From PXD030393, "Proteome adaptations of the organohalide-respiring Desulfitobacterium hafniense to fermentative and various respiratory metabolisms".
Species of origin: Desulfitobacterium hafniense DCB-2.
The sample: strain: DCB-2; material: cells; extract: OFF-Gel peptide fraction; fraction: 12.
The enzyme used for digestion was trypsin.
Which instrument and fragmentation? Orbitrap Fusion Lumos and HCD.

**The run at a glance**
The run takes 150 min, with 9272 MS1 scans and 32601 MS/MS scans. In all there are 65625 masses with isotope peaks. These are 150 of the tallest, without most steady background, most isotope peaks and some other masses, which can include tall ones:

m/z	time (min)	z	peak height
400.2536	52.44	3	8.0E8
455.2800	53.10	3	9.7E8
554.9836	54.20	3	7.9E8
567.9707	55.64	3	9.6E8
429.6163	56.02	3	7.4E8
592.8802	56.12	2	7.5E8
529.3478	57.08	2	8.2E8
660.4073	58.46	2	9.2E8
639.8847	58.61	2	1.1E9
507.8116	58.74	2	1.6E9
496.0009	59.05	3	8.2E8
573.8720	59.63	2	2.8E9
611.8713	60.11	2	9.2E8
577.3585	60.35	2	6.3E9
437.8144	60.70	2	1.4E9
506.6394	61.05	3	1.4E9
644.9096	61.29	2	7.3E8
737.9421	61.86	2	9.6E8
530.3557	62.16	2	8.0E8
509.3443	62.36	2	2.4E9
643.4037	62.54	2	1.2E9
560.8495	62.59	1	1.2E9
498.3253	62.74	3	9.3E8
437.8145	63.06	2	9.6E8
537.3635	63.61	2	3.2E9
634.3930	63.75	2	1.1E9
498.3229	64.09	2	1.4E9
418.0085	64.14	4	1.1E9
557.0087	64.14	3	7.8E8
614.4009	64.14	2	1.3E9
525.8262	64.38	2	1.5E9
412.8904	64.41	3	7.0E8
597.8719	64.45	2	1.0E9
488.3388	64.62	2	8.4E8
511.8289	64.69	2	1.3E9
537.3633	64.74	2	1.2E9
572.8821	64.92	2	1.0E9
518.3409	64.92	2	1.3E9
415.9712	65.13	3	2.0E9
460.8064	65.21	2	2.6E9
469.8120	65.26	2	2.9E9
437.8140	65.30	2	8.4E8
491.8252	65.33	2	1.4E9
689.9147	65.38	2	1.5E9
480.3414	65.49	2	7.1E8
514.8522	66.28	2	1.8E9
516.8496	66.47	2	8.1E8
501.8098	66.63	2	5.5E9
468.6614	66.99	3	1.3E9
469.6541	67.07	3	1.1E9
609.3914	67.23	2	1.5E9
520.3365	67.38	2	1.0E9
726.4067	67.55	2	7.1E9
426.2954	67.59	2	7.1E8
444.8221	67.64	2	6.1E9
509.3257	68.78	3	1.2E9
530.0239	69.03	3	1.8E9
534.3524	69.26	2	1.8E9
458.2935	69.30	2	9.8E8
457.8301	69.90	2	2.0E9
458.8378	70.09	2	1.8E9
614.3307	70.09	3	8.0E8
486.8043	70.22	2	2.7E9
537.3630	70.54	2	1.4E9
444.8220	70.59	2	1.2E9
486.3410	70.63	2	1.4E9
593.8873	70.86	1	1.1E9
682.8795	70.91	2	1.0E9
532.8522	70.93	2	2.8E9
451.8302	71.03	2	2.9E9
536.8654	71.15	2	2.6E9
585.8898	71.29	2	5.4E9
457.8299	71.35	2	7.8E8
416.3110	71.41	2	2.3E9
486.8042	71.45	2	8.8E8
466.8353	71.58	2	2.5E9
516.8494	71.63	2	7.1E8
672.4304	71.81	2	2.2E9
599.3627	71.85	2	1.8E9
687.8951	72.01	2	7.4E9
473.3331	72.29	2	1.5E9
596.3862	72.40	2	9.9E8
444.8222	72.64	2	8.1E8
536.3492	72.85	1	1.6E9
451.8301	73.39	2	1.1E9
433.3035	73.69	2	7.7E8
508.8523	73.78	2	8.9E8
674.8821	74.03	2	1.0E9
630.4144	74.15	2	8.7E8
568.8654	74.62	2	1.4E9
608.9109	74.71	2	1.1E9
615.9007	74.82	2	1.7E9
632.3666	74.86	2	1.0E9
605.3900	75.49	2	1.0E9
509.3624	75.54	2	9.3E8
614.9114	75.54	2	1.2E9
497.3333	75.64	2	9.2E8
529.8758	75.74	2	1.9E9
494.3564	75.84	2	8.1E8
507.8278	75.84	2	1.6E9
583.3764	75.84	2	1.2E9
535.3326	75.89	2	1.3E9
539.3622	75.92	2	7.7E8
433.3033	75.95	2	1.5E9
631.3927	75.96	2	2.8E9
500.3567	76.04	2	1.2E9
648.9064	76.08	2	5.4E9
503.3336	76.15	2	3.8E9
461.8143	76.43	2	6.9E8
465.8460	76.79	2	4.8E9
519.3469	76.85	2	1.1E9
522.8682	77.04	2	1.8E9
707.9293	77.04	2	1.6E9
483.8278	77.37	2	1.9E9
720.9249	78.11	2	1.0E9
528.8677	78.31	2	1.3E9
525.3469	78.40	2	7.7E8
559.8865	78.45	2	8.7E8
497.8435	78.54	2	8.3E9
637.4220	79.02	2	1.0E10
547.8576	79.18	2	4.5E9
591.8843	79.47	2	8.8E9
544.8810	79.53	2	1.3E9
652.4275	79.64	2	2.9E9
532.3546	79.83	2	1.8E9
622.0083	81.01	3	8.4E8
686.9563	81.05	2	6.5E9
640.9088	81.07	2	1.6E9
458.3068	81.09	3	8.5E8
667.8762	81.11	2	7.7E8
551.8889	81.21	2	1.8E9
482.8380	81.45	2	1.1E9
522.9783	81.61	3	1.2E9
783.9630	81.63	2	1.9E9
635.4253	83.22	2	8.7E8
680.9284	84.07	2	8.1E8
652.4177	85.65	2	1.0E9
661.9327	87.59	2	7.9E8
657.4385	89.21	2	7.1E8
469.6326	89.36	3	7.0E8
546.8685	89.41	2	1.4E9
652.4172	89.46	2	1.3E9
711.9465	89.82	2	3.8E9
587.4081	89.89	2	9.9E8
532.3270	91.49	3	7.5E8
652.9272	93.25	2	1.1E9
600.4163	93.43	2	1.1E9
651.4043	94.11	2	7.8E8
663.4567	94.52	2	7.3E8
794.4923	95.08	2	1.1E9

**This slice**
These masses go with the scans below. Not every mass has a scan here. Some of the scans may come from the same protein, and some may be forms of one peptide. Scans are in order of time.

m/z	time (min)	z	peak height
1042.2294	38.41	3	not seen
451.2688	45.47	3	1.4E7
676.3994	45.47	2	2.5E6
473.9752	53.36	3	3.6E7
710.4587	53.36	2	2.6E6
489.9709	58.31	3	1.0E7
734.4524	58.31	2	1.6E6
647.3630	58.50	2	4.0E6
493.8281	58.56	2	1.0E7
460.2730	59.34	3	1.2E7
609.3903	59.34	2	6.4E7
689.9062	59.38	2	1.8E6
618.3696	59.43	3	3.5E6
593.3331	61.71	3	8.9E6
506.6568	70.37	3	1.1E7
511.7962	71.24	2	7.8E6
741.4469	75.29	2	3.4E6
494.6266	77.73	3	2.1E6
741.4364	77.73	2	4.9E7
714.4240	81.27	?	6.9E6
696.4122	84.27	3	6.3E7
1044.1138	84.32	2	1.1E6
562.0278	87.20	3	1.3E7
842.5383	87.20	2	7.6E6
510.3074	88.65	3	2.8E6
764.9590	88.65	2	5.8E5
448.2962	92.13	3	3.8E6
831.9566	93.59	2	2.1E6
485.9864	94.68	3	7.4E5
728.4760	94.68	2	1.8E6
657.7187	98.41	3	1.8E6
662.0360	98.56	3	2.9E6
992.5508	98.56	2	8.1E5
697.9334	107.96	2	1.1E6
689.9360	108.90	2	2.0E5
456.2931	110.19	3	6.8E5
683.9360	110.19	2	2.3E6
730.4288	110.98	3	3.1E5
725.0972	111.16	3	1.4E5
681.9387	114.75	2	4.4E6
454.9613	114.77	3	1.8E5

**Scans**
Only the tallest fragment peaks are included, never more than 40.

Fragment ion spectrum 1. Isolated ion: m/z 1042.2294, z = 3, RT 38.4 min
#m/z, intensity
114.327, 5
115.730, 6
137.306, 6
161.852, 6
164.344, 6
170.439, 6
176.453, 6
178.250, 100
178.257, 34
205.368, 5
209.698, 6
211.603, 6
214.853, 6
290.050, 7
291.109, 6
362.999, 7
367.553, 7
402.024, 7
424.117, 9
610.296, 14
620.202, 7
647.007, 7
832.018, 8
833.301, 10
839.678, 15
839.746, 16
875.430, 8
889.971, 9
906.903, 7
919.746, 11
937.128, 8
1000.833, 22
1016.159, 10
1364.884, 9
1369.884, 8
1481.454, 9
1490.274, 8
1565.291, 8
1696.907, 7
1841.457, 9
Assigned peaks: none
Matches: no reliable match

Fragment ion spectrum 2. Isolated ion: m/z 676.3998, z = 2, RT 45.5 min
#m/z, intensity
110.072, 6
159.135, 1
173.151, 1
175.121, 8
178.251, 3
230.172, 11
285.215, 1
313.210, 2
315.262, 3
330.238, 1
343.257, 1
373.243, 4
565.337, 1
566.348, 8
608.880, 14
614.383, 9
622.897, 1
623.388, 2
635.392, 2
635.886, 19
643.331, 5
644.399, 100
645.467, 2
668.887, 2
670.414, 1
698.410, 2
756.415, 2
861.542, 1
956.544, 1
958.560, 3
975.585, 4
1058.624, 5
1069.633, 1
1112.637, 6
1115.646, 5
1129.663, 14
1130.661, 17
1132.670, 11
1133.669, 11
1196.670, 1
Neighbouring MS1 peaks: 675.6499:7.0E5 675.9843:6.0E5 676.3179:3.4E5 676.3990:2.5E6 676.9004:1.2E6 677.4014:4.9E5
Assigned peaks: 175.12 -> y_1 | 645.47 -> y_3 | 861.54 -> y_5 | 975.59 -> y_6 | 958.56 -> y_6-NH3 | 230.17 -> whole tag
Matches:
1) (tmt)-M(ox)NSEIK(tmt)R - 0.90
From: CRISPR-associated protein TM1801 (Dhaf_2185, B8FSK8)

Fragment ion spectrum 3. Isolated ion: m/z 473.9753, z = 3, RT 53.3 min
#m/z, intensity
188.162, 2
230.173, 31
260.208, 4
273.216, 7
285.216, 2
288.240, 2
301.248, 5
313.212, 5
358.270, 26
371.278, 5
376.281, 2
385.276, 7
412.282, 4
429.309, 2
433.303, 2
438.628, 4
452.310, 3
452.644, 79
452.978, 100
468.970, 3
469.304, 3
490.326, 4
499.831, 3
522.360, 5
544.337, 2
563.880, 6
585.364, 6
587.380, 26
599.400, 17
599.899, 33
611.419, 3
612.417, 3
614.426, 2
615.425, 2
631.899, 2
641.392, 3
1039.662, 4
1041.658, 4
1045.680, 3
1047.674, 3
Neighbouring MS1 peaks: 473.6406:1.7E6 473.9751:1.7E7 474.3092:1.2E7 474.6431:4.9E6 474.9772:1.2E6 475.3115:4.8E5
Assigned peaks: 376.28 -> y_1 | 433.30 -> y_2 | 490.33 -> y_3 | 587.38 -> y_4 | 522.36 -> y_6++ | 358.27 -> y_1-H2O | 412.28 -> b_2-CH4SO | 452.64 -> prec-CH4SO+++ | 230.17 -> whole tag | 452.98 -> prec-CH4SO+++ isotope
Matches:
1) (tmt)-M(ox)VK(tmt)PGGK(tmt) - 0.90
From: Methyltransferase type 12 (Dhaf_4464, B8FVR5)

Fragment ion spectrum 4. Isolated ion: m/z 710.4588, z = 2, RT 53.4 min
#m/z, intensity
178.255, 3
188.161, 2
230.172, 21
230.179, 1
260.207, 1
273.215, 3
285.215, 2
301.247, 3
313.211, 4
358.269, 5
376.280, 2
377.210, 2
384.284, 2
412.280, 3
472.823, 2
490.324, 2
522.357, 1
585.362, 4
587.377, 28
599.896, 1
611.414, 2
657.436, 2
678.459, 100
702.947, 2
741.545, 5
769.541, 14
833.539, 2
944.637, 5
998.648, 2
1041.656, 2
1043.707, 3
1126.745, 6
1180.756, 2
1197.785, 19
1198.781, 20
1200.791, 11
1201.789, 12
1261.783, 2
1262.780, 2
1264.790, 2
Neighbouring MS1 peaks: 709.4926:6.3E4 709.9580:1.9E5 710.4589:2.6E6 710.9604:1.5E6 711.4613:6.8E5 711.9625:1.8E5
The same neutral mass as scan 3, at another charge and at about the same time. Shared peaks include that scan's y_1, y_3, y_4 and y_6++.
Assigned peaks: 376.28 -> y_1 | 490.32 -> y_3 | 587.38 -> y_4 | 944.64 -> y_5 | 472.82 -> y_5++ | 1043.71 -> y_6 | 522.36 -> y_6++ | 377.21 -> b_1 | 833.54 -> b_3 | 358.27 -> y_1-H2O | 412.28 -> b_2-CH4SO | 769.54 -> b_3-CH4SO | 678.46 -> prec-CH4SO++ | 230.17 -> whole tag
Matches:
1) (tmt)-M(ox)VK(tmt)PGGK(tmt) - 0.99
From: Methyltransferase type 12 (Dhaf_4464, B8FVR5)

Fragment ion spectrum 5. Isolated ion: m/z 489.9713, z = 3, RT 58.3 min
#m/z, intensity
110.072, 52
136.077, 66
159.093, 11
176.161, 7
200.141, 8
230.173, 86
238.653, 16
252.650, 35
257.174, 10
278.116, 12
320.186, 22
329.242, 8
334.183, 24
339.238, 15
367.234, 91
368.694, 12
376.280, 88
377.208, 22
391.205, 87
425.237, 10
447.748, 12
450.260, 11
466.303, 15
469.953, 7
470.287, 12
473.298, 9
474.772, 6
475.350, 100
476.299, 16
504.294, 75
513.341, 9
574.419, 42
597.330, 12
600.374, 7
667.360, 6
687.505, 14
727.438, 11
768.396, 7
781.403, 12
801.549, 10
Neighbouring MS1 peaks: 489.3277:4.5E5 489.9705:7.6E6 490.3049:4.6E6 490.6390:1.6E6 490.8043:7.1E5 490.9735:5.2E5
Assigned peaks: 376.28 -> y_1 | 475.35 -> y_2 | 574.42 -> y_3 | 687.51 -> y_4 | 801.55 -> y_5 | 367.23 -> b_1 | 504.29 -> b_2 | 252.65 -> b_2++ | 667.36 -> b_3 | 334.18 -> b_3++ | 781.40 -> b_4 | 391.21 -> b_4++ | 447.75 -> b_5++ | 339.24 -> a_1 | 476.30 -> a_2 | 278.12 -> internal YN | 110.07 -> H immonium | 136.08 -> Y immonium | 230.17 -> whole tag
Matches:
1) (tmt)-HHYNLVVK(tmt) - 0.99
From: Methyltransferase type 12 (Dhaf_4464, B8FVR5)

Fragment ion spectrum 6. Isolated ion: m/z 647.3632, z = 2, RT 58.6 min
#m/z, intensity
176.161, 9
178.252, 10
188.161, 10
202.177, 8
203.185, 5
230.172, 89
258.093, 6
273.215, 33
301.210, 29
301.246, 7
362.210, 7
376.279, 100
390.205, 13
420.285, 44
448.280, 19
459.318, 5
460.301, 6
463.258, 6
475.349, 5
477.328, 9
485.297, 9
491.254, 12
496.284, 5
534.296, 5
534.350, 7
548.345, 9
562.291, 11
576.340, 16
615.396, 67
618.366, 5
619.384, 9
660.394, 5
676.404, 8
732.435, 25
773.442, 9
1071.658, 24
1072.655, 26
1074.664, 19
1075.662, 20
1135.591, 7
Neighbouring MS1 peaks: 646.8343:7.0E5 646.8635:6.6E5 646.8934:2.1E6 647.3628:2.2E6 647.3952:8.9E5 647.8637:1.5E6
Assigned peaks: 376.28 -> y_1 | 475.35 -> y_2 | 732.44 -> y_4 | 390.21 -> b_1 | 491.25 -> b_2 | 562.29 -> b_3 | 362.21 -> a_1 | 463.26 -> a_2 | 534.30 -> a_3 | 230.17 -> whole tag
Matches:
1) (tmt)-C(cam)TAPC(cam)VK(tmt) - 0.98
From: Peptidase U32 (Dhaf_0229, B8G0M8)

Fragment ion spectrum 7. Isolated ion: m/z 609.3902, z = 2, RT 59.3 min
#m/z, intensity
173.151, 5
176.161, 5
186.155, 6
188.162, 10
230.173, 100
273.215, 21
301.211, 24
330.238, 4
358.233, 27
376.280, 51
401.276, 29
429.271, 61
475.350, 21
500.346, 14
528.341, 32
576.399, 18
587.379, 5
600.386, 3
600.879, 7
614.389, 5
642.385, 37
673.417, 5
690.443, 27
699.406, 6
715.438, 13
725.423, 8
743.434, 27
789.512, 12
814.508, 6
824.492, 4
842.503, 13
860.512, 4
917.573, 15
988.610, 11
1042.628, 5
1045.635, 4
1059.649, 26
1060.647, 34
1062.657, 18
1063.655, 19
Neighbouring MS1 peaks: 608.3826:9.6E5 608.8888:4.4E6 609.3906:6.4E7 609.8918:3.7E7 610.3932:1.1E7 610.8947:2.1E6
Assigned peaks: 376.28 -> y_1 | 475.35 -> y_2 | 576.40 -> y_3 | 690.44 -> y_4 | 789.51 -> y_5 | 917.57 -> y_7 | 301.21 -> b_1 | 358.23 -> b_2 | 429.27 -> b_3 | 528.34 -> b_4 | 642.39 -> b_5 | 743.43 -> b_6 | 842.50 -> b_7 | 673.42 -> y_4-NH3 | 725.42 -> b_6-H2O | 824.49 -> b_7-H2O | 273.22 -> a_1 | 330.24 -> a_2 | 401.28 -> a_3 | 500.35 -> a_4 | 614.39 -> a_5 | 715.44 -> a_6 | 814.51 -> a_7 | 600.39 -> prec-H2O++ | 600.88 -> prec-NH3++ | 230.17 -> whole tag
Matches:
1) (tmt)-AGAVNTVK(tmt) - 0.99
From: Shikimate dehydrogenase (NADP(+)) (aroE, B8FQ94)

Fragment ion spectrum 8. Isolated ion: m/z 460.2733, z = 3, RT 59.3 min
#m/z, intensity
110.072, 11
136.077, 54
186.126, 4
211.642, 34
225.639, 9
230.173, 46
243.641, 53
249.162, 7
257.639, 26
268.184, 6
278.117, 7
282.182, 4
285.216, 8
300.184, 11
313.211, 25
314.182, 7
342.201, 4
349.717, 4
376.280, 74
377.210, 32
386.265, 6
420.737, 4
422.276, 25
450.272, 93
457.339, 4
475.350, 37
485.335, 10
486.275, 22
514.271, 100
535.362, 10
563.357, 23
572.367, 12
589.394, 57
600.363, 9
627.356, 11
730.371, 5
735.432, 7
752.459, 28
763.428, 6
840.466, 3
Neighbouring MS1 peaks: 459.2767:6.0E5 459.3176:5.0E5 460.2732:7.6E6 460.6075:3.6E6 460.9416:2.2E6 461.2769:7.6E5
Assigned peaks: 376.28 -> y_1 | 475.35 -> y_2 | 589.39 -> y_3 | 752.46 -> y_4 | 377.21 -> b_1 | 514.27 -> b_2 | 257.64 -> b_2++ | 627.36 -> b_3 | 314.18 -> b_3++ | 457.34 -> y_2-H2O | 572.37 -> y_3-NH3 | 735.43 -> y_4-NH3 | 450.27 -> b_2-CH4SO | 563.36 -> b_3-CH4SO | 840.47 -> b_5-CH4SO | 486.28 -> a_2 | 278.12 -> internal YN | 110.07 -> H immonium | 136.08 -> Y immonium | 230.17 -> whole tag
Matches:
1) (tmt)-M(ox)HLYNVK(tmt) - 0.99
From: Peptidase U32 (Dhaf_0229, B8G0M8)

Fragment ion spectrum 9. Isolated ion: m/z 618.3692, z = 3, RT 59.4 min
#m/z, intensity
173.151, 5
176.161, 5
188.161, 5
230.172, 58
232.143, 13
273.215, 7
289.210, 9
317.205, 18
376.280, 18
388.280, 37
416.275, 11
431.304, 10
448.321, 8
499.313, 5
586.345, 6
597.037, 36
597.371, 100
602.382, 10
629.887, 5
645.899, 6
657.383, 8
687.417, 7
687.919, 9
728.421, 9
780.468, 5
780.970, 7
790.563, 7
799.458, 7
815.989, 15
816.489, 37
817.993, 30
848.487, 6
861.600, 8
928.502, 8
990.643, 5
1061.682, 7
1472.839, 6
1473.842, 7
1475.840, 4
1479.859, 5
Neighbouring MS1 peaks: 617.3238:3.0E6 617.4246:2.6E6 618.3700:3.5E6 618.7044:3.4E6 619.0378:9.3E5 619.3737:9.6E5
Assigned peaks: 376.28 -> y_1 | 790.56 -> y_3 | 861.60 -> y_4 | 431.30 -> y_4++ | 990.64 -> y_5 | 1061.68 -> y_6 | 602.38 -> y_8++ | 645.90 -> y_9++ | 317.21 -> b_1 | 416.28 -> b_2 | 499.31 -> b_3-CH4SO | 586.35 -> b_4-CH4SO | 657.38 -> b_5-CH4SO | 728.42 -> b_6-CH4SO | 799.46 -> b_7-CH4SO | 928.50 -> b_8-CH4SO | 289.21 -> a_1 | 388.28 -> a_2 | 597.04 -> prec-CH4SO+++ | 230.17 -> whole tag
Matches:
1) (tmt)-SVM(ox)SAAAEAGK(tmt)K(tmt) - 0.99
From: Basic membrane lipoprotein (Dhaf_2259, B8FSS9)

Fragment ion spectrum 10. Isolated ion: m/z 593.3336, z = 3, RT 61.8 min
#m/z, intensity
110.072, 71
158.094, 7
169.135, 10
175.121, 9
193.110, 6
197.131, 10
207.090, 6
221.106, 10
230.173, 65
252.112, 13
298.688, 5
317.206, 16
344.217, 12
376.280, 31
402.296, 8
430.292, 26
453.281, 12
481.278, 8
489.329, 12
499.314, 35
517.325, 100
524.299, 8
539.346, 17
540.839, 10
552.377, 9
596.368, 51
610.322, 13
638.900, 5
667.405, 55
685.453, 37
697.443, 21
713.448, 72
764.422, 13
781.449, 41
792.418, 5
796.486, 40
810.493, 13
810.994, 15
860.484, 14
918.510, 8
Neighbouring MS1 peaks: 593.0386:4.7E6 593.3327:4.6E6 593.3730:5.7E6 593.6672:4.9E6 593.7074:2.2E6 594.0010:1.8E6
Assigned peaks: 376.28 -> y_1 | 539.35 -> y_2 | 596.37 -> y_3 | 298.69 -> y_3++ | 667.41 -> y_4 | 781.45 -> y_5 | 918.51 -> y_6 | 317.21 -> b_1 | 430.29 -> b_2 | 517.33 -> b_3 | 713.45 -> b_5 | 860.48 -> b_6 | 764.42 -> y_5-NH3 | 499.31 -> b_3-H2O | 796.49 -> b_6-CH4SO | 402.30 -> a_2 | 489.33 -> a_3 | 685.45 -> a_5 | 169.14 -> internal PV-CO | 197.13 -> internal PV | 252.11 -> internal HN | 110.07 -> H immonium | 230.17 -> whole tag
Matches:
1) (tmt)-SLSPVM(ox)HNAGYK(tmt) - 0.99
From: Shikimate dehydrogenase (NADP(+)) (aroE, B8FQ94)

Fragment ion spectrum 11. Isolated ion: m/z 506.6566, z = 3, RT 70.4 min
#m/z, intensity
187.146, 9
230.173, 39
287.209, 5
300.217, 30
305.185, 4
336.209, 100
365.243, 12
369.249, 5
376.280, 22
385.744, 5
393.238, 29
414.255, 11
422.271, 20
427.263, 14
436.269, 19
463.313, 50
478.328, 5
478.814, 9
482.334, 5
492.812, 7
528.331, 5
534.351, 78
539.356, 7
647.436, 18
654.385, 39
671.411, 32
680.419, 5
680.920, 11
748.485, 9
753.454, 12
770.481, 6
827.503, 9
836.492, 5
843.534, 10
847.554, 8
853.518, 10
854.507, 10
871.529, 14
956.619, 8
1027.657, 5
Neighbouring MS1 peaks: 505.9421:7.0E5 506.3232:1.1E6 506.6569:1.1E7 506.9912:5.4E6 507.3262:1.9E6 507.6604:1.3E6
Assigned peaks: 376.28 -> y_1 | 463.31 -> y_2 | 534.35 -> y_3 | 647.44 -> y_4 | 748.49 -> y_5 | 847.55 -> y_6 | 671.41 -> b_4 | 336.21 -> b_4++ | 770.48 -> b_5 | 385.74 -> b_5++ | 871.53 -> b_6 | 436.27 -> b_6++ | 492.81 -> b_7++ | 528.33 -> b_8++ | 482.33 -> b_2-NH3 | 539.36 -> b_3-NH3 | 654.39 -> b_4-NH3 | 753.45 -> b_5-NH3 | 853.52 -> b_6-H2O | 854.51 -> b_6-NH3 | 427.26 -> b_6-H2O++ | 843.53 -> a_6 | 230.17 -> whole tag
Matches:
1) (tmt)-RIGDVTIASK(tmt) - 0.99
From: CRISPR-associated protein TM1801 (Dhaf_2185, B8FSK8)

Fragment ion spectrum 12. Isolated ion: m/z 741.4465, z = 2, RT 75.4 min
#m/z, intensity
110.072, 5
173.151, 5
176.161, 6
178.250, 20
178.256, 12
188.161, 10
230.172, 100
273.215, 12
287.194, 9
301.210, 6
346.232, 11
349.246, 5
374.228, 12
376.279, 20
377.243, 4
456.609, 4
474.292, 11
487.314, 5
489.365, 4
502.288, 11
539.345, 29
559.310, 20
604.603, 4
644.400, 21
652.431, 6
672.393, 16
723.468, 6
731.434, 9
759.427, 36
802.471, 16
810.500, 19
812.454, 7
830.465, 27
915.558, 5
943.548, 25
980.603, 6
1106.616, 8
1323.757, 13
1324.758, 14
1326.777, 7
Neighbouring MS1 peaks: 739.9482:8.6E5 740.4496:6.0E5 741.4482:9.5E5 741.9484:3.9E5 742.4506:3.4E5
Assigned peaks: 376.28 -> y_1 | 539.35 -> y_2 | 652.43 -> y_3 | 723.47 -> y_4 | 810.50 -> y_5 | 980.60 -> y_7 | 287.19 -> b_1 | 374.23 -> b_2 | 502.29 -> b_3 | 559.31 -> b_4 | 672.39 -> b_5 | 759.43 -> b_6 | 830.47 -> b_7 | 943.55 -> b_8 | 1106.62 -> b_9 | 812.45 -> b_7-H2O | 346.23 -> a_2 | 474.29 -> a_3 | 644.40 -> a_5 | 731.43 -> a_6 | 802.47 -> a_7 | 915.56 -> a_8 | 230.17 -> whole tag
Matches:
1) (tmt)-GSQGISAIYK(tmt) - 0.99
From: DUF4179 domain-containing protein (Dhaf_2272, B8FSU2)

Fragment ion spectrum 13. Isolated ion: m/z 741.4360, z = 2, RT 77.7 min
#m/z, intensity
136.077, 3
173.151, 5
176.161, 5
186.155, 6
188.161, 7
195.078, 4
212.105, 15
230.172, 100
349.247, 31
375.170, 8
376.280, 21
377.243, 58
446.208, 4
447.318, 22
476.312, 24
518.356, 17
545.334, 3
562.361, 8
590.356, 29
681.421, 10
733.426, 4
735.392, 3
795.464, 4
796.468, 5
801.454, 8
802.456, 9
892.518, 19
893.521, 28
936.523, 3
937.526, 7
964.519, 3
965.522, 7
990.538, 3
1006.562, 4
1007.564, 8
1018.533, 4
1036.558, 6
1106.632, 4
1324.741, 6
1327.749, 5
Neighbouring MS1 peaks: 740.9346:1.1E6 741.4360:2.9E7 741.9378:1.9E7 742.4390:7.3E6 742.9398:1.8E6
Assigned peaks: 376.28 -> y_1 | 447.32 -> y_2 | 518.36 -> y_3 | 681.42 -> y_4 | 795.46 -> y_5 | 892.52 -> y_6 | 1006.56 -> y_7 | 377.24 -> b_1 | 476.31 -> b_2 | 590.36 -> b_3 | 801.45 -> b_5 | 964.52 -> b_6 | 1018.53 -> b_7-NH3 | 349.25 -> a_1 | 562.36 -> a_3 | 936.52 -> a_6 | 212.11 -> internal NP | 375.17 -> internal PNY | 446.21 -> internal PNYA | 136.08 -> Y immonium | 230.17 -> whole tag
Matches:
1) (tmt)-FVNPNYAAK(tmt) - 0.99
From: CRISPR-associated protein TM1801 (Dhaf_2185, B8FSK8)

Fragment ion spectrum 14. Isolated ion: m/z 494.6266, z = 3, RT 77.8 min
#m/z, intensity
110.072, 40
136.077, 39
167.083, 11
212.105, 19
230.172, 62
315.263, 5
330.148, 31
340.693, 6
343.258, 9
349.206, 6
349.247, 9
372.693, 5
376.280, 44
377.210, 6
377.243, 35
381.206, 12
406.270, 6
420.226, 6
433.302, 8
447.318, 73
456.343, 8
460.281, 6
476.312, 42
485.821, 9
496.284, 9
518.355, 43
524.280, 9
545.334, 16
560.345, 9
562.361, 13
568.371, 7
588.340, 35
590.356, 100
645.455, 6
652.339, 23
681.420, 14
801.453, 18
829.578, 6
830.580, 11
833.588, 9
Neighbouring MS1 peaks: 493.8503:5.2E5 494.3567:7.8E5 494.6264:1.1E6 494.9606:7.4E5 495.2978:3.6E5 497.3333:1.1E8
The same neutral mass as scan 13, in a different charge state and at about the same time. Shared peaks include scan 13's b_1, b_2, b_3, b_5, y_1, y_2, y_3 and y_4.
Assigned peaks: 376.28 -> y_1 | 447.32 -> y_2 | 518.36 -> y_3 | 681.42 -> y_4 | 377.24 -> b_1 | 476.31 -> b_2 | 590.36 -> b_3 | 801.45 -> b_5 | 349.25 -> a_1 | 562.36 -> a_3 | 212.11 -> internal NP | 136.08 -> Y immonium | 230.17 -> whole tag
Matches:
1) (tmt)-FVNPNYAAK(tmt) - 0.99
From: CRISPR-associated protein TM1801 (Dhaf_2185, B8FSK8)

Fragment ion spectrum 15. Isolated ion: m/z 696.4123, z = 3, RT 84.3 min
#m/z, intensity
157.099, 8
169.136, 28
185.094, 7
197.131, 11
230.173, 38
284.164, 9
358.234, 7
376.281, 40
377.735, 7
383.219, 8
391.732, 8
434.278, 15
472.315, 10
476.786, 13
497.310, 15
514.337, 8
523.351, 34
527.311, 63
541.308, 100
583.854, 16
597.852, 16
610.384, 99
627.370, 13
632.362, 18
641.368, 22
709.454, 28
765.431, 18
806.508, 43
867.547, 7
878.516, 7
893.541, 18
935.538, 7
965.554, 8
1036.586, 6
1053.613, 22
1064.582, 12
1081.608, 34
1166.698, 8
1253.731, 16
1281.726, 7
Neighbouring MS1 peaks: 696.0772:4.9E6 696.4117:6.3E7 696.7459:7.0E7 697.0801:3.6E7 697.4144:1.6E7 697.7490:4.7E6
Assigned peaks: 376.28 -> y_1 | 523.35 -> y_2 | 610.38 -> y_3 | 709.45 -> y_4 | 806.51 -> y_5 | 893.54 -> y_6 | 358.23 -> b_1 | 514.34 -> b_2 | 391.73 -> b_5++ | 476.79 -> b_7++ | 1081.61 -> b_8 | 541.31 -> b_8++ | 597.85 -> b_9++ | 1281.73 -> b_10 | 641.37 -> b_10++ | 497.31 -> b_2-NH3 | 765.43 -> b_5-NH3 | 383.22 -> b_5-NH3++ | 878.52 -> b_6-NH3 | 935.54 -> b_7-NH3 | 1064.58 -> b_8-NH3 | 632.36 -> b_10-H2O++ | 1053.61 -> a_8 | 1253.73 -> a_10 | 157.10 -> internal SP-CO | 169.14 -> internal PV-CO | 185.09 -> internal SP | 197.13 -> internal PV | 284.16 -> internal SPV | 230.17 -> whole tag
Matches:
1) (tmt)-QRPNGIGEISPVSFK(tmt) - 0.99
From: CRISPR-associated protein TM1801 (Dhaf_2185, B8FSK8)

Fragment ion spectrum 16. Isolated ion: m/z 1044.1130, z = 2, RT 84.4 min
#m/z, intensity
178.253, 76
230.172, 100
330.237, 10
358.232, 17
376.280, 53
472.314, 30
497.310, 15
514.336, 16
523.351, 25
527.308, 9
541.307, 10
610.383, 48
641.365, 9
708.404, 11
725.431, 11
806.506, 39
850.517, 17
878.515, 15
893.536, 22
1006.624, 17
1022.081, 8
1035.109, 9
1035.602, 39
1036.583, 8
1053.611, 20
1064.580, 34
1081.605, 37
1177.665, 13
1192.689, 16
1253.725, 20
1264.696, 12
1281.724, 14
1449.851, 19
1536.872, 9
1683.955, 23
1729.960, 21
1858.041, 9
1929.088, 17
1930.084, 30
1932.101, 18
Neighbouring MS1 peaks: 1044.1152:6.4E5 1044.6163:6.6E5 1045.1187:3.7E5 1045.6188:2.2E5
The same neutral mass as scan 15, in a different charge state and at about the same time. Recurring here: that scan's b_8++, b_10, b_10++, y_1, y_2, y_3, y_5 and y_6.
Assigned peaks: 376.28 -> y_1 | 523.35 -> y_2 | 610.38 -> y_3 | 806.51 -> y_5 | 893.54 -> y_6 | 1006.62 -> y_7 | 1192.69 -> y_9 | 358.23 -> b_1 | 514.34 -> b_2 | 725.43 -> b_4 | 1081.61 -> b_8 | 541.31 -> b_8++ | 1281.72 -> b_10 | 641.37 -> b_10++ | 497.31 -> b_2-NH3 | 708.40 -> b_4-NH3 | 878.52 -> b_6-NH3 | 1064.58 -> b_8-NH3 | 1177.67 -> b_9-NH3 | 1264.70 -> b_10-NH3 | 330.24 -> a_1 | 1053.61 -> a_8 | 1253.73 -> a_10 | 1035.11 -> prec-H2O++ | 1035.60 -> prec-NH3++ | 230.17 -> whole tag
Matches:
1) (tmt)-QRPNGIGEISPVSFK(tmt) - 0.99
From: CRISPR-associated protein TM1801 (Dhaf_2185, B8FSK8)

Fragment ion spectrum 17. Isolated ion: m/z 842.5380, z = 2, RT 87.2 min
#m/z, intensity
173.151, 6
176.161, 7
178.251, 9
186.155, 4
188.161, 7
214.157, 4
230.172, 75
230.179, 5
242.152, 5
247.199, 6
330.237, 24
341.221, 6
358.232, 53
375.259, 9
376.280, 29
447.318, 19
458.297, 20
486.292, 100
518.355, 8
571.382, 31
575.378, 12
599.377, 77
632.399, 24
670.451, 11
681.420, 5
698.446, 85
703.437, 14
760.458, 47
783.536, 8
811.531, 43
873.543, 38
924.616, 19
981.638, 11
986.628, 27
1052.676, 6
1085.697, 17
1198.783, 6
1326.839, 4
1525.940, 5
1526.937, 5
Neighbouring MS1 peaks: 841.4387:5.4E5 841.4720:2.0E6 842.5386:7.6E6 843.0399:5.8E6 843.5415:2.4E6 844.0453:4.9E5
Assigned peaks: 376.28 -> y_1 | 447.32 -> y_2 | 518.36 -> y_3 | 575.38 -> y_4 | 632.40 -> y_5 | 703.44 -> y_6 | 760.46 -> y_7 | 873.54 -> y_8 | 986.63 -> y_9 | 1085.70 -> y_10 | 1198.78 -> y_11 | 1326.84 -> y_12 | 358.23 -> b_1 | 486.29 -> b_2 | 599.38 -> b_3 | 698.45 -> b_4 | 811.53 -> b_5 | 924.62 -> b_6 | 981.64 -> b_7 | 1052.68 -> b_8 | 681.42 -> b_4-NH3 | 330.24 -> a_1 | 458.30 -> a_2 | 571.38 -> a_3 | 670.45 -> a_4 | 783.54 -> a_5 | 214.16 -> internal QI-CO | 242.15 -> internal QI | 341.22 -> internal QIV | 230.17 -> whole tag
Matches:
1) (tmt)-QQIVILGAGGAAK(tmt) - 0.99
From: Shikimate dehydrogenase (NADP(+)) (aroE, B8FQ94)

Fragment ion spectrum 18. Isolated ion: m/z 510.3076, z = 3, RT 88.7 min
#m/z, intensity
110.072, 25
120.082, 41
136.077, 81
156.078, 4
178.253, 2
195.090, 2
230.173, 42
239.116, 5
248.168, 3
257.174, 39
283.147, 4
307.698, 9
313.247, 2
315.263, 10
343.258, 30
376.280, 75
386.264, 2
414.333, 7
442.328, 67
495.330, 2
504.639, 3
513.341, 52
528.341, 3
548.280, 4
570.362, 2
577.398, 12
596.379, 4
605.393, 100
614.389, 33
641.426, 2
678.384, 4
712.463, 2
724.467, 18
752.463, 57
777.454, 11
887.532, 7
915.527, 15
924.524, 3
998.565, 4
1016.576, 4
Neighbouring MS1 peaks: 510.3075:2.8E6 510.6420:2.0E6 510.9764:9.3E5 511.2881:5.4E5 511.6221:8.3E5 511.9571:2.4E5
Assigned peaks: 376.28 -> y_1 | 513.34 -> y_2 | 257.17 -> y_2++ | 614.39 -> y_3 | 307.70 -> y_3++ | 777.45 -> y_4 | 924.52 -> y_5 | 343.26 -> b_1 | 442.33 -> b_2 | 605.39 -> b_3 | 752.46 -> b_4 | 915.53 -> b_5 | 1016.58 -> b_6 | 495.33 -> y_2-H2O | 596.38 -> y_3-H2O | 998.57 -> b_6-H2O | 315.26 -> a_1 | 414.33 -> a_2 | 577.40 -> a_3 | 724.47 -> a_4 | 887.53 -> a_5 | 239.12 -> internal TH | 110.07 -> H immonium | 120.08 -> F immonium | 136.08 -> Y immonium | 230.17 -> whole tag
Matches:
1) (tmt)-LVYFYTHK(tmt) - 0.99
From: Radical SAM domain protein (Dhaf_4172, B8FTT8)

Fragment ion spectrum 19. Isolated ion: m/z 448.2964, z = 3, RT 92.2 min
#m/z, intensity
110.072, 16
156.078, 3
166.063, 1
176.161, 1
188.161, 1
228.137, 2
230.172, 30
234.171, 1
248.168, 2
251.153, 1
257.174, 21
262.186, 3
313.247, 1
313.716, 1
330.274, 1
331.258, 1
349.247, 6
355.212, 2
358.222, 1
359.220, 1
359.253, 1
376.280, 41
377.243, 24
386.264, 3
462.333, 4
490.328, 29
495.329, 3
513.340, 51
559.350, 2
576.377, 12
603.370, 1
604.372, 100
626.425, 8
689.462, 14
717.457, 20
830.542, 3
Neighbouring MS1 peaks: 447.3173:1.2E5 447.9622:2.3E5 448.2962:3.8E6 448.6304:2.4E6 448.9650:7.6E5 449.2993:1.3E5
Assigned peaks: 376.28 -> y_1 | 513.34 -> y_2 | 257.17 -> y_2++ | 626.43 -> y_3 | 313.72 -> y_3++ | 377.24 -> b_1 | 490.33 -> b_2 | 604.37 -> b_3 | 717.46 -> b_4 | 830.54 -> b_5 | 359.25 -> y_1-NH3 | 495.33 -> y_2-H2O | 349.25 -> a_1 | 462.33 -> a_2 | 576.38 -> a_3 | 689.46 -> a_4 | 228.14 -> internal LN | 251.15 -> internal IH | 110.07 -> H immonium | 230.17 -> whole tag
Matches:
1) (tmt)-FLNIIHK(tmt) - 0.99
From: histidine kinase (Dhaf_4049, B8FT43)

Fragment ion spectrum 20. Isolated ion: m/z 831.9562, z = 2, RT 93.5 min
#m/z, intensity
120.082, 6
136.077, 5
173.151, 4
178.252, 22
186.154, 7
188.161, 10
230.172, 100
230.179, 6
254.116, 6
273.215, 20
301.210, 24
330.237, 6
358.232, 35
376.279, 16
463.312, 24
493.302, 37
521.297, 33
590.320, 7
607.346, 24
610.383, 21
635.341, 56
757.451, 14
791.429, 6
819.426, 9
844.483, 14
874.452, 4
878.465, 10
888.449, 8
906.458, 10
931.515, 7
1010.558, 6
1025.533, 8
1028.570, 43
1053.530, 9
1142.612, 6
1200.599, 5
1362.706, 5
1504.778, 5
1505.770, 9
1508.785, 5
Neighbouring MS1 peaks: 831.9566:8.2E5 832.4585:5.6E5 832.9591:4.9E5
Assigned peaks: 376.28 -> y_1 | 463.31 -> y_2 | 610.38 -> y_3 | 757.45 -> y_4 | 844.48 -> y_5 | 931.52 -> y_6 | 1028.57 -> y_7 | 1142.61 -> y_8 | 1362.71 -> y_10 | 301.21 -> b_1 | 358.23 -> b_2 | 521.30 -> b_3 | 635.34 -> b_4 | 819.43 -> b_6 | 906.46 -> b_7 | 1053.53 -> b_8 | 1200.60 -> b_9 | 1010.56 -> y_7-H2O | 888.45 -> b_7-H2O | 273.22 -> a_1 | 330.24 -> a_2 | 493.30 -> a_3 | 607.35 -> a_4 | 791.43 -> a_6 | 878.47 -> a_7 | 1025.53 -> a_8 | 120.08 -> F immonium | 136.08 -> Y immonium | 230.17 -> whole tag
Matches:
1) (tmt)-AGYNPSSFFSK(tmt) - 0.99
From: Phosphonate ABC transporter, periplasmic phosphonate-binding protein (Dhaf_1232, B8G174)

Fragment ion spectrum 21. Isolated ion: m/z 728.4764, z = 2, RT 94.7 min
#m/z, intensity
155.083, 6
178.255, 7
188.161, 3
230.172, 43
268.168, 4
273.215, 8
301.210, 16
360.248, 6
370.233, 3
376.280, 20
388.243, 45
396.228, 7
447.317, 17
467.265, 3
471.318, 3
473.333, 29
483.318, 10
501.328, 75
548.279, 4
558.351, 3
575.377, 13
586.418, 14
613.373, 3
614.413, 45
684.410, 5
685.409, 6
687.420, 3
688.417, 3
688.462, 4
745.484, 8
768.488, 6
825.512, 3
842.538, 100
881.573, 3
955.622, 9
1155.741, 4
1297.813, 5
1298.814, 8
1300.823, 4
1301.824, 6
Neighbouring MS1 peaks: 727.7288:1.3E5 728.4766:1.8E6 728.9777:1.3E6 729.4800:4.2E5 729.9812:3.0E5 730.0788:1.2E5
Assigned peaks: 376.28 -> y_1 | 447.32 -> y_2 | 575.38 -> y_3 | 688.46 -> y_4 | 745.48 -> y_5 | 842.54 -> y_6 | 955.62 -> y_7 | 1155.74 -> y_9 | 301.21 -> b_1 | 388.24 -> b_2 | 501.33 -> b_3 | 614.41 -> b_4 | 768.49 -> b_6 | 881.57 -> b_7 | 558.35 -> y_3-NH3 | 825.51 -> y_6-NH3 | 370.23 -> b_2-H2O | 483.32 -> b_3-H2O | 273.22 -> a_1 | 360.25 -> a_2 | 473.33 -> a_3 | 586.42 -> a_4 | 155.08 -> internal PG | 268.17 -> internal IPG | 396.23 -> internal PGLQ | 467.27 -> internal PGLQA | 230.17 -> whole tag
Matches:
1) (tmt)-ASLIPGLQAK(tmt) - 0.99
From: Ectoine/hydroxyectoine ABC transporter solute-binding protein (Dhaf_0746, B8FW24)

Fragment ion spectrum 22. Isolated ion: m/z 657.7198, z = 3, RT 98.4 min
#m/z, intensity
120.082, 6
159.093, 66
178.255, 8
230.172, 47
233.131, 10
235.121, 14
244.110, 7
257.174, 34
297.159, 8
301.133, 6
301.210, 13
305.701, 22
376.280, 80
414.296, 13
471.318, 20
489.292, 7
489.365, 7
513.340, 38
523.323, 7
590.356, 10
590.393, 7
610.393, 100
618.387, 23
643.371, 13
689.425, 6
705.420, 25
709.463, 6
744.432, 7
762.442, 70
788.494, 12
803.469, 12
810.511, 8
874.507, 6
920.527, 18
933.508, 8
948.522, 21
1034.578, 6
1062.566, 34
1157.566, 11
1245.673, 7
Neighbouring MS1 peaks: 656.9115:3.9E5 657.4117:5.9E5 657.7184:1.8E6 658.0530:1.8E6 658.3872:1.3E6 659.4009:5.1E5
Assigned peaks: 376.28 -> y_1 | 513.34 -> y_2 | 257.17 -> y_2++ | 610.39 -> y_3 | 305.70 -> y_3++ | 709.46 -> y_4 | 810.51 -> y_5 | 301.21 -> b_1 | 414.30 -> b_2 | 471.32 -> b_3 | 618.39 -> b_4 | 705.42 -> b_5 | 762.44 -> b_6 | 948.52 -> b_7 | 1062.57 -> b_8 | 744.43 -> b_6-H2O | 590.39 -> a_4 | 920.53 -> a_7 | 1034.58 -> a_8 | 235.12 -> internal PH | 244.11 -> internal GW | 301.13 -> internal WN | 120.08 -> F immonium | 159.09 -> W immonium | 230.17 -> whole tag
Matches:
1) (tmt)-ALGFSGWNVTVPHK(tmt) - 0.99
From: Shikimate dehydrogenase (NADP(+)) (aroE, B8FQ94)

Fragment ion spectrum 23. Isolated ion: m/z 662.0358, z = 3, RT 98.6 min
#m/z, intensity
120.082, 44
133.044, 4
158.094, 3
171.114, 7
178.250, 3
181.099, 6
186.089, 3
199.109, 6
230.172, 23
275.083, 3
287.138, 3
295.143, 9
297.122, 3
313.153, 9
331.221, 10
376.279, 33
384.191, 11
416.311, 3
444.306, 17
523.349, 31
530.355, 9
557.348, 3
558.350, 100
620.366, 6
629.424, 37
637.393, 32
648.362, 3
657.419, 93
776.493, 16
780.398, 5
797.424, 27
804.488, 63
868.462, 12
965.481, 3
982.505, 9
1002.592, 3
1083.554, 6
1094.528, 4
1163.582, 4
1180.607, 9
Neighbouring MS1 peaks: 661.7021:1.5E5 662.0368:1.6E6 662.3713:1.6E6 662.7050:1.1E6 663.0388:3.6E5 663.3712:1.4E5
Assigned peaks: 376.28 -> y_1 | 523.35 -> y_2 | 637.39 -> y_3 | 797.42 -> y_4 | 868.46 -> y_5 | 982.51 -> y_6 | 1083.55 -> y_7 | 1180.61 -> y_8 | 331.22 -> b_1 | 444.31 -> b_2 | 558.35 -> b_3 | 657.42 -> b_4 | 804.49 -> b_5 | 1002.59 -> b_7 | 620.37 -> y_3-NH3 | 780.40 -> y_4-NH3 | 965.48 -> y_6-NH3 | 1163.58 -> y_8-NH3 | 416.31 -> a_2 | 530.36 -> a_3 | 629.42 -> a_4 | 776.49 -> a_5 | 158.09 -> internal NA-CO | 171.11 -> internal PT-CO | 181.10 -> internal PT-H2O | 186.09 -> internal NA | 199.11 -> internal PT | 275.08 -> internal C(cam)N | 287.14 -> internal TNA | 295.14 -> internal PTN-H2O | 313.15 -> internal PTN | 384.19 -> internal PTNA | 120.08 -> F immonium | 133.04 -> C(cam) immonium | 230.17 -> whole tag
Matches:
1) (tmt)-TLNVFPTNAC(cam)NFK(tmt) - 0.99
From: Radical SAM domain protein (Dhaf_4172, B8FTT8)

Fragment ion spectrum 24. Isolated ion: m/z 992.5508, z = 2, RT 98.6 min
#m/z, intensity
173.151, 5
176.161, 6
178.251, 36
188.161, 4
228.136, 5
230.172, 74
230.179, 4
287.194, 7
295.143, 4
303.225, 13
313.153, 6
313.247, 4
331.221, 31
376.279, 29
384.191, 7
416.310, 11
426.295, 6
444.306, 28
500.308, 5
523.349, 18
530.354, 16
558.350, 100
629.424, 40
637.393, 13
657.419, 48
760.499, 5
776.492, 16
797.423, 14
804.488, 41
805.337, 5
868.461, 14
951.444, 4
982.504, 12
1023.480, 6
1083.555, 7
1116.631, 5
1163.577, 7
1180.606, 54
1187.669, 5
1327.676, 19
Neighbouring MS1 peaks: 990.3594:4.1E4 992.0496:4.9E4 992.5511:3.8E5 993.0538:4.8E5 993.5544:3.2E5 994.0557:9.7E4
Same neutral mass as scan 23, in a different charge state and at about the same time. The peaks in common include scan 23's y_1, y_2, y_3, y_4, y_5, y_6, y_7 and y_8.
Assigned peaks: 376.28 -> y_1 | 523.35 -> y_2 | 637.39 -> y_3 | 797.42 -> y_4 | 868.46 -> y_5 | 982.50 -> y_6 | 1083.56 -> y_7 | 1180.61 -> y_8 | 1327.68 -> y_9 | 331.22 -> b_1 | 444.31 -> b_2 | 558.35 -> b_3 | 657.42 -> b_4 | 804.49 -> b_5 | 1116.63 -> b_8 | 1187.67 -> b_9 | 1163.58 -> y_8-NH3 | 426.30 -> b_2-H2O | 303.23 -> a_1 | 416.31 -> a_2 | 530.35 -> a_3 | 629.42 -> a_4 | 776.49 -> a_5 | 228.14 -> internal LN | 295.14 -> internal PTN-H2O | 313.15 -> internal PTN | 384.19 -> internal PTNA | 230.17 -> whole tag
Matches:
1) (tmt)-TLNVFPTNAC(cam)NFK(tmt) - 0.99
From: Radical SAM domain protein (Dhaf_4172, B8FTT8)

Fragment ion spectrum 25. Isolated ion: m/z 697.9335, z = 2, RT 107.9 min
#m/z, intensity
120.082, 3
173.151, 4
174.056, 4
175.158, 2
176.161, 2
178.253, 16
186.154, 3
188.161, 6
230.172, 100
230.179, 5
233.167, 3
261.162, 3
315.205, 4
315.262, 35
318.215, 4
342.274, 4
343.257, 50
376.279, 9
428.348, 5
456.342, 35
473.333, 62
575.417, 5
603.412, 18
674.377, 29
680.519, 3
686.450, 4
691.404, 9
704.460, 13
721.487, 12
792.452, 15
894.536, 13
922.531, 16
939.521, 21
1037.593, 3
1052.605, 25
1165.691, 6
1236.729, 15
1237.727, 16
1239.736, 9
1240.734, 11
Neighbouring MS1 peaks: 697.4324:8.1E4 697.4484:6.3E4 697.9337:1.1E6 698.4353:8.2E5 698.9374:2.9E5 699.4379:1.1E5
Assigned peaks: 376.28 -> y_1 | 473.33 -> y_2 | 691.40 -> y_3 | 792.45 -> y_4 | 939.52 -> y_5 | 1052.61 -> y_6 | 343.26 -> b_1 | 456.34 -> b_2 | 603.41 -> b_3 | 704.46 -> b_4 | 922.53 -> b_5 | 674.38 -> y_3-NH3 | 686.45 -> b_4-H2O | 315.26 -> a_1 | 428.35 -> a_2 | 575.42 -> a_3 | 894.54 -> a_5 | 233.17 -> internal LF-CO | 261.16 -> internal LF | 120.08 -> F immonium | 230.17 -> whole tag
Matches:
1) (tmt)-ILFTW(diox)PK(tmt) - 0.90
From: Methyltransferase type 12 (Dhaf_4464, B8FVR5)

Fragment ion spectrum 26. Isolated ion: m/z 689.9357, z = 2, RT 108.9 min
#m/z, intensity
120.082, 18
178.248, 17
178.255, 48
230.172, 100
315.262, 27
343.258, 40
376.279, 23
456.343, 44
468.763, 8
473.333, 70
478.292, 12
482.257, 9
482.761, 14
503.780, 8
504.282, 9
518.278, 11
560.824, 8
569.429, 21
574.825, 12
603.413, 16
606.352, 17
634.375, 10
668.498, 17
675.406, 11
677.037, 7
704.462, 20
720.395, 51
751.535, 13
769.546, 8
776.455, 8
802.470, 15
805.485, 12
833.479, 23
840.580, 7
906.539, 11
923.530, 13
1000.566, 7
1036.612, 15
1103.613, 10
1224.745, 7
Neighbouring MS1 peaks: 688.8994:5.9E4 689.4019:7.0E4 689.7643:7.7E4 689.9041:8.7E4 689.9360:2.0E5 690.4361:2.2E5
Relative to scan 25, this peptide measures about 16.00 Da lighter. Shared peaks include that scan's b_1, b_2, b_3, b_4, y_1 and y_2. Moved by the same mass: that scan's b_5 to 906.54, y_3 to 675.41, y_4 to 776.46, y_5 to 923.53, y_6 to 1036.61.
Assigned peaks: 376.28 -> y_1 | 473.33 -> y_2 | 675.41 -> y_3 | 776.46 -> y_4 | 923.53 -> y_5 | 1036.61 -> y_6 | 343.26 -> b_1 | 456.34 -> b_2 | 603.41 -> b_3 | 704.46 -> b_4 | 906.54 -> b_5 | 315.26 -> a_1 | 120.08 -> F immonium | 230.17 -> whole tag
Matches:
1) (tmt)-ILFTW(ox)PK(tmt) - 0.90
From: Methyltransferase type 12 (Dhaf_4464, B8FVR5)

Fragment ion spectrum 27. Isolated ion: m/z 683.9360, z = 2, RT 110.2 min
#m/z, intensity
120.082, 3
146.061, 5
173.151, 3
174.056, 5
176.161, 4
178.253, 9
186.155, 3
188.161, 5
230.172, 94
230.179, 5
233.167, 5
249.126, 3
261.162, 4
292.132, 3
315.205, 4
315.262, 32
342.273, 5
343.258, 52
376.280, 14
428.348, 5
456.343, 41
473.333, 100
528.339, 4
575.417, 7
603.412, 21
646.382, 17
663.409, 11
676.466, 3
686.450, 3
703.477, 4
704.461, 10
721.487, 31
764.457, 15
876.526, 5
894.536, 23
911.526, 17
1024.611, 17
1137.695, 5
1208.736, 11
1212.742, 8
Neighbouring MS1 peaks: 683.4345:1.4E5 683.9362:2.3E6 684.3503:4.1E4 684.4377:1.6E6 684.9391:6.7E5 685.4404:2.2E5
Against scan 26, the neutral mass is about 12.00 Da lighter. Recurring here: that scan's b_1, b_2, b_3, b_4, y_1 and y_2. Moved by the same mass: scan 26's b_5 to 894.54, y_3 to 663.41, y_4 to 764.46, y_5 to 911.53, y_6 to 1024.61.
Assigned peaks: 376.28 -> y_1 | 473.33 -> y_2 | 663.41 -> y_3 | 764.46 -> y_4 | 911.53 -> y_5 | 1024.61 -> y_6 | 343.26 -> b_1 | 456.34 -> b_2 | 603.41 -> b_3 | 704.46 -> b_4 | 894.54 -> b_5 | 646.38 -> y_3-NH3 | 686.45 -> b_4-H2O | 876.53 -> b_5-H2O | 315.26 -> a_1 | 428.35 -> a_2 | 575.42 -> a_3 | 676.47 -> a_4 | 233.17 -> internal LF-CO | 249.13 -> internal FT | 261.16 -> internal LF | 292.13 -> internal TW(kyn) | 120.08 -> F immonium | 230.17 -> whole tag
Matches:
1) (tmt)-ILFTW(kyn)PK(tmt) - 0.90
From: Methyltransferase type 12 (Dhaf_4464, B8FVR5)

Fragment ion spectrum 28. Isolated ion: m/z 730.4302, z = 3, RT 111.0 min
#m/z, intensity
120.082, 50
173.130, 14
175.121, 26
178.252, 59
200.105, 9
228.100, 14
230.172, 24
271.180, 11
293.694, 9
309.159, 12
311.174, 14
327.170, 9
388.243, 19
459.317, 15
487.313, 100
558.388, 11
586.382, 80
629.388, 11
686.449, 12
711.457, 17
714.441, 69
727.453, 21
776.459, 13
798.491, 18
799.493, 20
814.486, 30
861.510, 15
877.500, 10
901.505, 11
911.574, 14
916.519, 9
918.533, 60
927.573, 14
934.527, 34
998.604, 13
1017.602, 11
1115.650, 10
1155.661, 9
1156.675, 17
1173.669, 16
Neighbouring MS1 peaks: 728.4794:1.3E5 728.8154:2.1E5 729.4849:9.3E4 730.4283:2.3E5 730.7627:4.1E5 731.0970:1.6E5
Assigned peaks: 175.12 -> y_1 | 727.45 -> y_6 | 814.49 -> y_7 | 927.57 -> y_8 | 1115.65 -> y_10 | 388.24 -> b_2 | 487.31 -> b_3 | 586.38 -> b_4 | 714.44 -> b_5 | 861.51 -> b_6 | 918.53 -> b_7 | 1017.60 -> b_8 | 271.18 -> y_2-NH3 | 459.32 -> a_3 | 558.39 -> a_4 | 686.45 -> a_5 | 327.17 -> internal P(ox)VN | 120.08 -> F immonium | 230.17 -> whole tag
Matches:
1) (tmt)-TGVVQFGVGTSISP(ox)VNIIR - 0.40
From: CRISPR-associated protein TM1801 (Dhaf_2185, B8FSK8), if the peptide is right

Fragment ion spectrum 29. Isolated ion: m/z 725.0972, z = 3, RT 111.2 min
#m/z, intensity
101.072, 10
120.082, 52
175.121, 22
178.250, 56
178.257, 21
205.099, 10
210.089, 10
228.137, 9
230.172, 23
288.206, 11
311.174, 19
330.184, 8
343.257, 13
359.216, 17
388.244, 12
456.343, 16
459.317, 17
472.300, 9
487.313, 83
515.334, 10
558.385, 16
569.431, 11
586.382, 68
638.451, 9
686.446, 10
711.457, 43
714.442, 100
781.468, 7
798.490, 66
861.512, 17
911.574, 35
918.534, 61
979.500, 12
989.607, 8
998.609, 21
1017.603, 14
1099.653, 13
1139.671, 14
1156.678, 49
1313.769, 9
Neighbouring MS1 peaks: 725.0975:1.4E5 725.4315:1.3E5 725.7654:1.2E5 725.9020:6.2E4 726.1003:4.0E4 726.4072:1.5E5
Assigned peaks: 175.12 -> y_1 | 288.21 -> y_2 | 515.33 -> y_4 | 711.46 -> y_6 | 798.49 -> y_7 | 911.57 -> y_8 | 998.61 -> y_9 | 1099.65 -> y_10 | 1156.68 -> y_11 | 388.24 -> b_2 | 487.31 -> b_3 | 586.38 -> b_4 | 714.44 -> b_5 | 861.51 -> b_6 | 918.53 -> b_7 | 1017.60 -> b_8 | 781.47 -> y_7-NH3 | 459.32 -> a_3 | 558.39 -> a_4 | 686.45 -> a_5 | 989.61 -> a_8 | 205.10 -> internal FG | 228.14 -> internal VQ | 311.17 -> internal PVN | 101.07 -> Q immonium | 120.08 -> F immonium | 230.17 -> whole tag
Matches:
1) (tmt)-TGVVQFGVGTSISPVNIIR - 0.99
From: CRISPR-associated protein TM1801 (Dhaf_2185, B8FSK8)

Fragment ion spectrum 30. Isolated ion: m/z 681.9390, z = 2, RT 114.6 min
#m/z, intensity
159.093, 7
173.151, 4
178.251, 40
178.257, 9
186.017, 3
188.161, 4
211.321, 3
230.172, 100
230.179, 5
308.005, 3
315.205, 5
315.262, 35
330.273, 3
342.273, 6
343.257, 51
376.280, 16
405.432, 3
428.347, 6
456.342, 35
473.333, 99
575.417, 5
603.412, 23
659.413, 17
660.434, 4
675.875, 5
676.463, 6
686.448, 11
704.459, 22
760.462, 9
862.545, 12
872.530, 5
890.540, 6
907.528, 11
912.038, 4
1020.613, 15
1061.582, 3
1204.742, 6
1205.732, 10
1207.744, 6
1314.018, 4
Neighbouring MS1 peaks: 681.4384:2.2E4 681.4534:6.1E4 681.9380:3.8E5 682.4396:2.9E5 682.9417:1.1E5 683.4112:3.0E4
Relative to scan 27, this peptide measures about 3.99 Da lighter. Recurring here: scan 27's b_1, b_2, b_3, b_4, y_1 and y_2. Moved by the same mass: that scan's b_5 to 890.54, y_3 to 659.41, y_4 to 760.46, y_5 to 907.53, y_6 to 1020.61.
Assigned peaks: 376.28 -> y_1 | 473.33 -> y_2 | 659.41 -> y_3 | 760.46 -> y_4 | 907.53 -> y_5 | 1020.61 -> y_6 | 343.26 -> b_1 | 456.34 -> b_2 | 603.41 -> b_3 | 704.46 -> b_4 | 890.54 -> b_5 | 686.45 -> b_4-H2O | 872.53 -> b_5-H2O | 315.26 -> a_1 | 428.35 -> a_2 | 575.42 -> a_3 | 676.46 -> a_4 | 862.55 -> a_5 | 159.09 -> W immonium | 230.17 -> whole tag
Matches:
1) (tmt)-ILFTWPK(tmt) - 0.99
From: Methyltransferase type 12 (Dhaf_4464, B8FVR5)

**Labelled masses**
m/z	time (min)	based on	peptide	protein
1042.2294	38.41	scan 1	no label	-
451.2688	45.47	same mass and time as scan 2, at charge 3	(tmt)-M(ox)NSEIK(tmt)R	CRISPR-associated protein TM1801 (B8FSK8)
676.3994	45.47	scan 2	(tmt)-M(ox)NSEIK(tmt)R	CRISPR-associated protein TM1801 (B8FSK8)
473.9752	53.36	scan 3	(tmt)-M(ox)VK(tmt)PGGK(tmt)	Methyltransferase type 12 (B8FVR5)
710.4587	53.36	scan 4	(tmt)-M(ox)VK(tmt)PGGK(tmt)	Methyltransferase type 12 (B8FVR5)
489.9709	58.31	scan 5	(tmt)-HHYNLVVK(tmt)	Methyltransferase type 12 (B8FVR5)
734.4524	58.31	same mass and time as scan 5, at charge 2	(tmt)-HHYNLVVK(tmt)	Methyltransferase type 12 (B8FVR5)
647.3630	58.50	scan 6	(tmt)-C(cam)TAPC(cam)VK(tmt)	Peptidase U32 (B8G0M8)
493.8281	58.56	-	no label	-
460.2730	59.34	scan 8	(tmt)-M(ox)HLYNVK(tmt)	Peptidase U32 (B8G0M8)
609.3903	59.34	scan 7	(tmt)-AGAVNTVK(tmt)	aroE
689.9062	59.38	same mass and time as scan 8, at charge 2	(tmt)-M(ox)HLYNVK(tmt)	Peptidase U32 (B8G0M8)
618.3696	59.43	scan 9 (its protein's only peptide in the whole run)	(tmt)-SVM(ox)SAAAEAGK(tmt)K(tmt)	Basic membrane lipoprotein (B8FSS9) (rests on one peptide)
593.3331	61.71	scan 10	(tmt)-SLSPVM(ox)HNAGYK(tmt)	aroE
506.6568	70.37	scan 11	(tmt)-RIGDVTIASK(tmt)	CRISPR-associated protein TM1801 (B8FSK8)
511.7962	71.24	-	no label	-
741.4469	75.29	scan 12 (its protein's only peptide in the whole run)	(tmt)-GSQGISAIYK(tmt)	DUF4179 domain-containing protein (B8FSU2) (rests on one peptide)
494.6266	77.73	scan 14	(tmt)-FVNPNYAAK(tmt)	CRISPR-associated protein TM1801 (B8FSK8)
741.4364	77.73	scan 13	(tmt)-FVNPNYAAK(tmt)	CRISPR-associated protein TM1801 (B8FSK8)
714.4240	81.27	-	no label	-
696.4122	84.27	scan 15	(tmt)-QRPNGIGEISPVSFK(tmt)	CRISPR-associated protein TM1801 (B8FSK8)
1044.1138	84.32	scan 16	(tmt)-QRPNGIGEISPVSFK(tmt)	CRISPR-associated protein TM1801 (B8FSK8)
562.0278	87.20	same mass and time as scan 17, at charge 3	(tmt)-QQIVILGAGGAAK(tmt)	aroE
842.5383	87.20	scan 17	(tmt)-QQIVILGAGGAAK(tmt)	aroE
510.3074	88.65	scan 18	(tmt)-LVYFYTHK(tmt)	Radical SAM domain protein (B8FTT8)
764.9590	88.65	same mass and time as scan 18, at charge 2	(tmt)-LVYFYTHK(tmt)	Radical SAM domain protein (B8FTT8)
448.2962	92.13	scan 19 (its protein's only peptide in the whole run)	(tmt)-FLNIIHK(tmt)	histidine kinase (B8FT43) (rests on one peptide)
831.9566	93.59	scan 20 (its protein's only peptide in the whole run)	(tmt)-AGYNPSSFFSK(tmt)	Phosphonate ABC transporter, periplasmic phosphonate-binding protein (B8G174) (rests on one peptide)
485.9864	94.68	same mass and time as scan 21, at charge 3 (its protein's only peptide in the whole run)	(tmt)-ASLIPGLQAK(tmt)	Ectoine/hydroxyectoine ABC transporter solute-binding protein (B8FW24) (rests on one peptide)
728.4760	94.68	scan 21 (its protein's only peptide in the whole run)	(tmt)-ASLIPGLQAK(tmt)	Ectoine/hydroxyectoine ABC transporter solute-binding protein (B8FW24) (rests on one peptide)
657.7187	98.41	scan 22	(tmt)-ALGFSGWNVTVPHK(tmt)	aroE
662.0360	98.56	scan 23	(tmt)-TLNVFPTNAC(cam)NFK(tmt)	Radical SAM domain protein (B8FTT8)
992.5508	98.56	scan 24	(tmt)-TLNVFPTNAC(cam)NFK(tmt)	Radical SAM domain protein (B8FTT8)
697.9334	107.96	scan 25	(tmt)-ILFTW(diox)PK(tmt)	Methyltransferase type 12 (B8FVR5)
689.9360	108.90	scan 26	(tmt)-ILFTW(ox)PK(tmt)	Methyltransferase type 12 (B8FVR5)
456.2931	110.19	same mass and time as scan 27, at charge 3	(tmt)-ILFTW(kyn)PK(tmt)	Methyltransferase type 12 (B8FVR5)
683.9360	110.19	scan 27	(tmt)-ILFTW(kyn)PK(tmt)	Methyltransferase type 12 (B8FVR5)
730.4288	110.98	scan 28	(tmt)-TGVVQFGVGTSISP(ox)VNIIR (only a guess)	CRISPR-associated protein TM1801 (B8FSK8), if the peptide is right
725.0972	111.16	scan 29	(tmt)-TGVVQFGVGTSISPVNIIR	CRISPR-associated protein TM1801 (B8FSK8)
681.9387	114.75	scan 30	(tmt)-ILFTWPK(tmt)	Methyltransferase type 12 (B8FVR5)
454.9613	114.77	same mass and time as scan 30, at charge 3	(tmt)-ILFTWPK(tmt)	Methyltransferase type 12 (B8FVR5)

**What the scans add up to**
- Scans 2, 11, 13, 14, 15, 16 and 29: 5 peptides of CRISPR-associated protein TM1801 (Dhaf_2185, B8FSK8). These scans cover residues 1-7, 33-47, 136-154, 189-197 and 257-266 of its 294 residues. Scan 28 may belong here too.
- Scans 3, 4, 5, 25, 26, 27 and 30: 3 peptides of Methyltransferase type 12 (Dhaf_4464, B8FVR5). These scans cover residues 30-36, 274-280 and 450-457 of its 543 residues.
- Scans 6 and 8: 2 peptides of Peptidase U32 (Dhaf_0229, B8G0M8). These scans cover residues 756-762 and 785-791 of its 872 residues.
- Scans 7, 10, 17 and 22: 4 peptides of Shikimate dehydrogenase (NADP(+)) (aroE, B8FQ94). These scans cover residues 37-48, 75-88, 105-112 and 142-154 of its 295 residues.
- Scans 18, 23 and 24: 2 peptides of Radical SAM domain protein (Dhaf_4172, B8FTT8). These scans cover residues 27-39 and 168-175 of its 338 residues.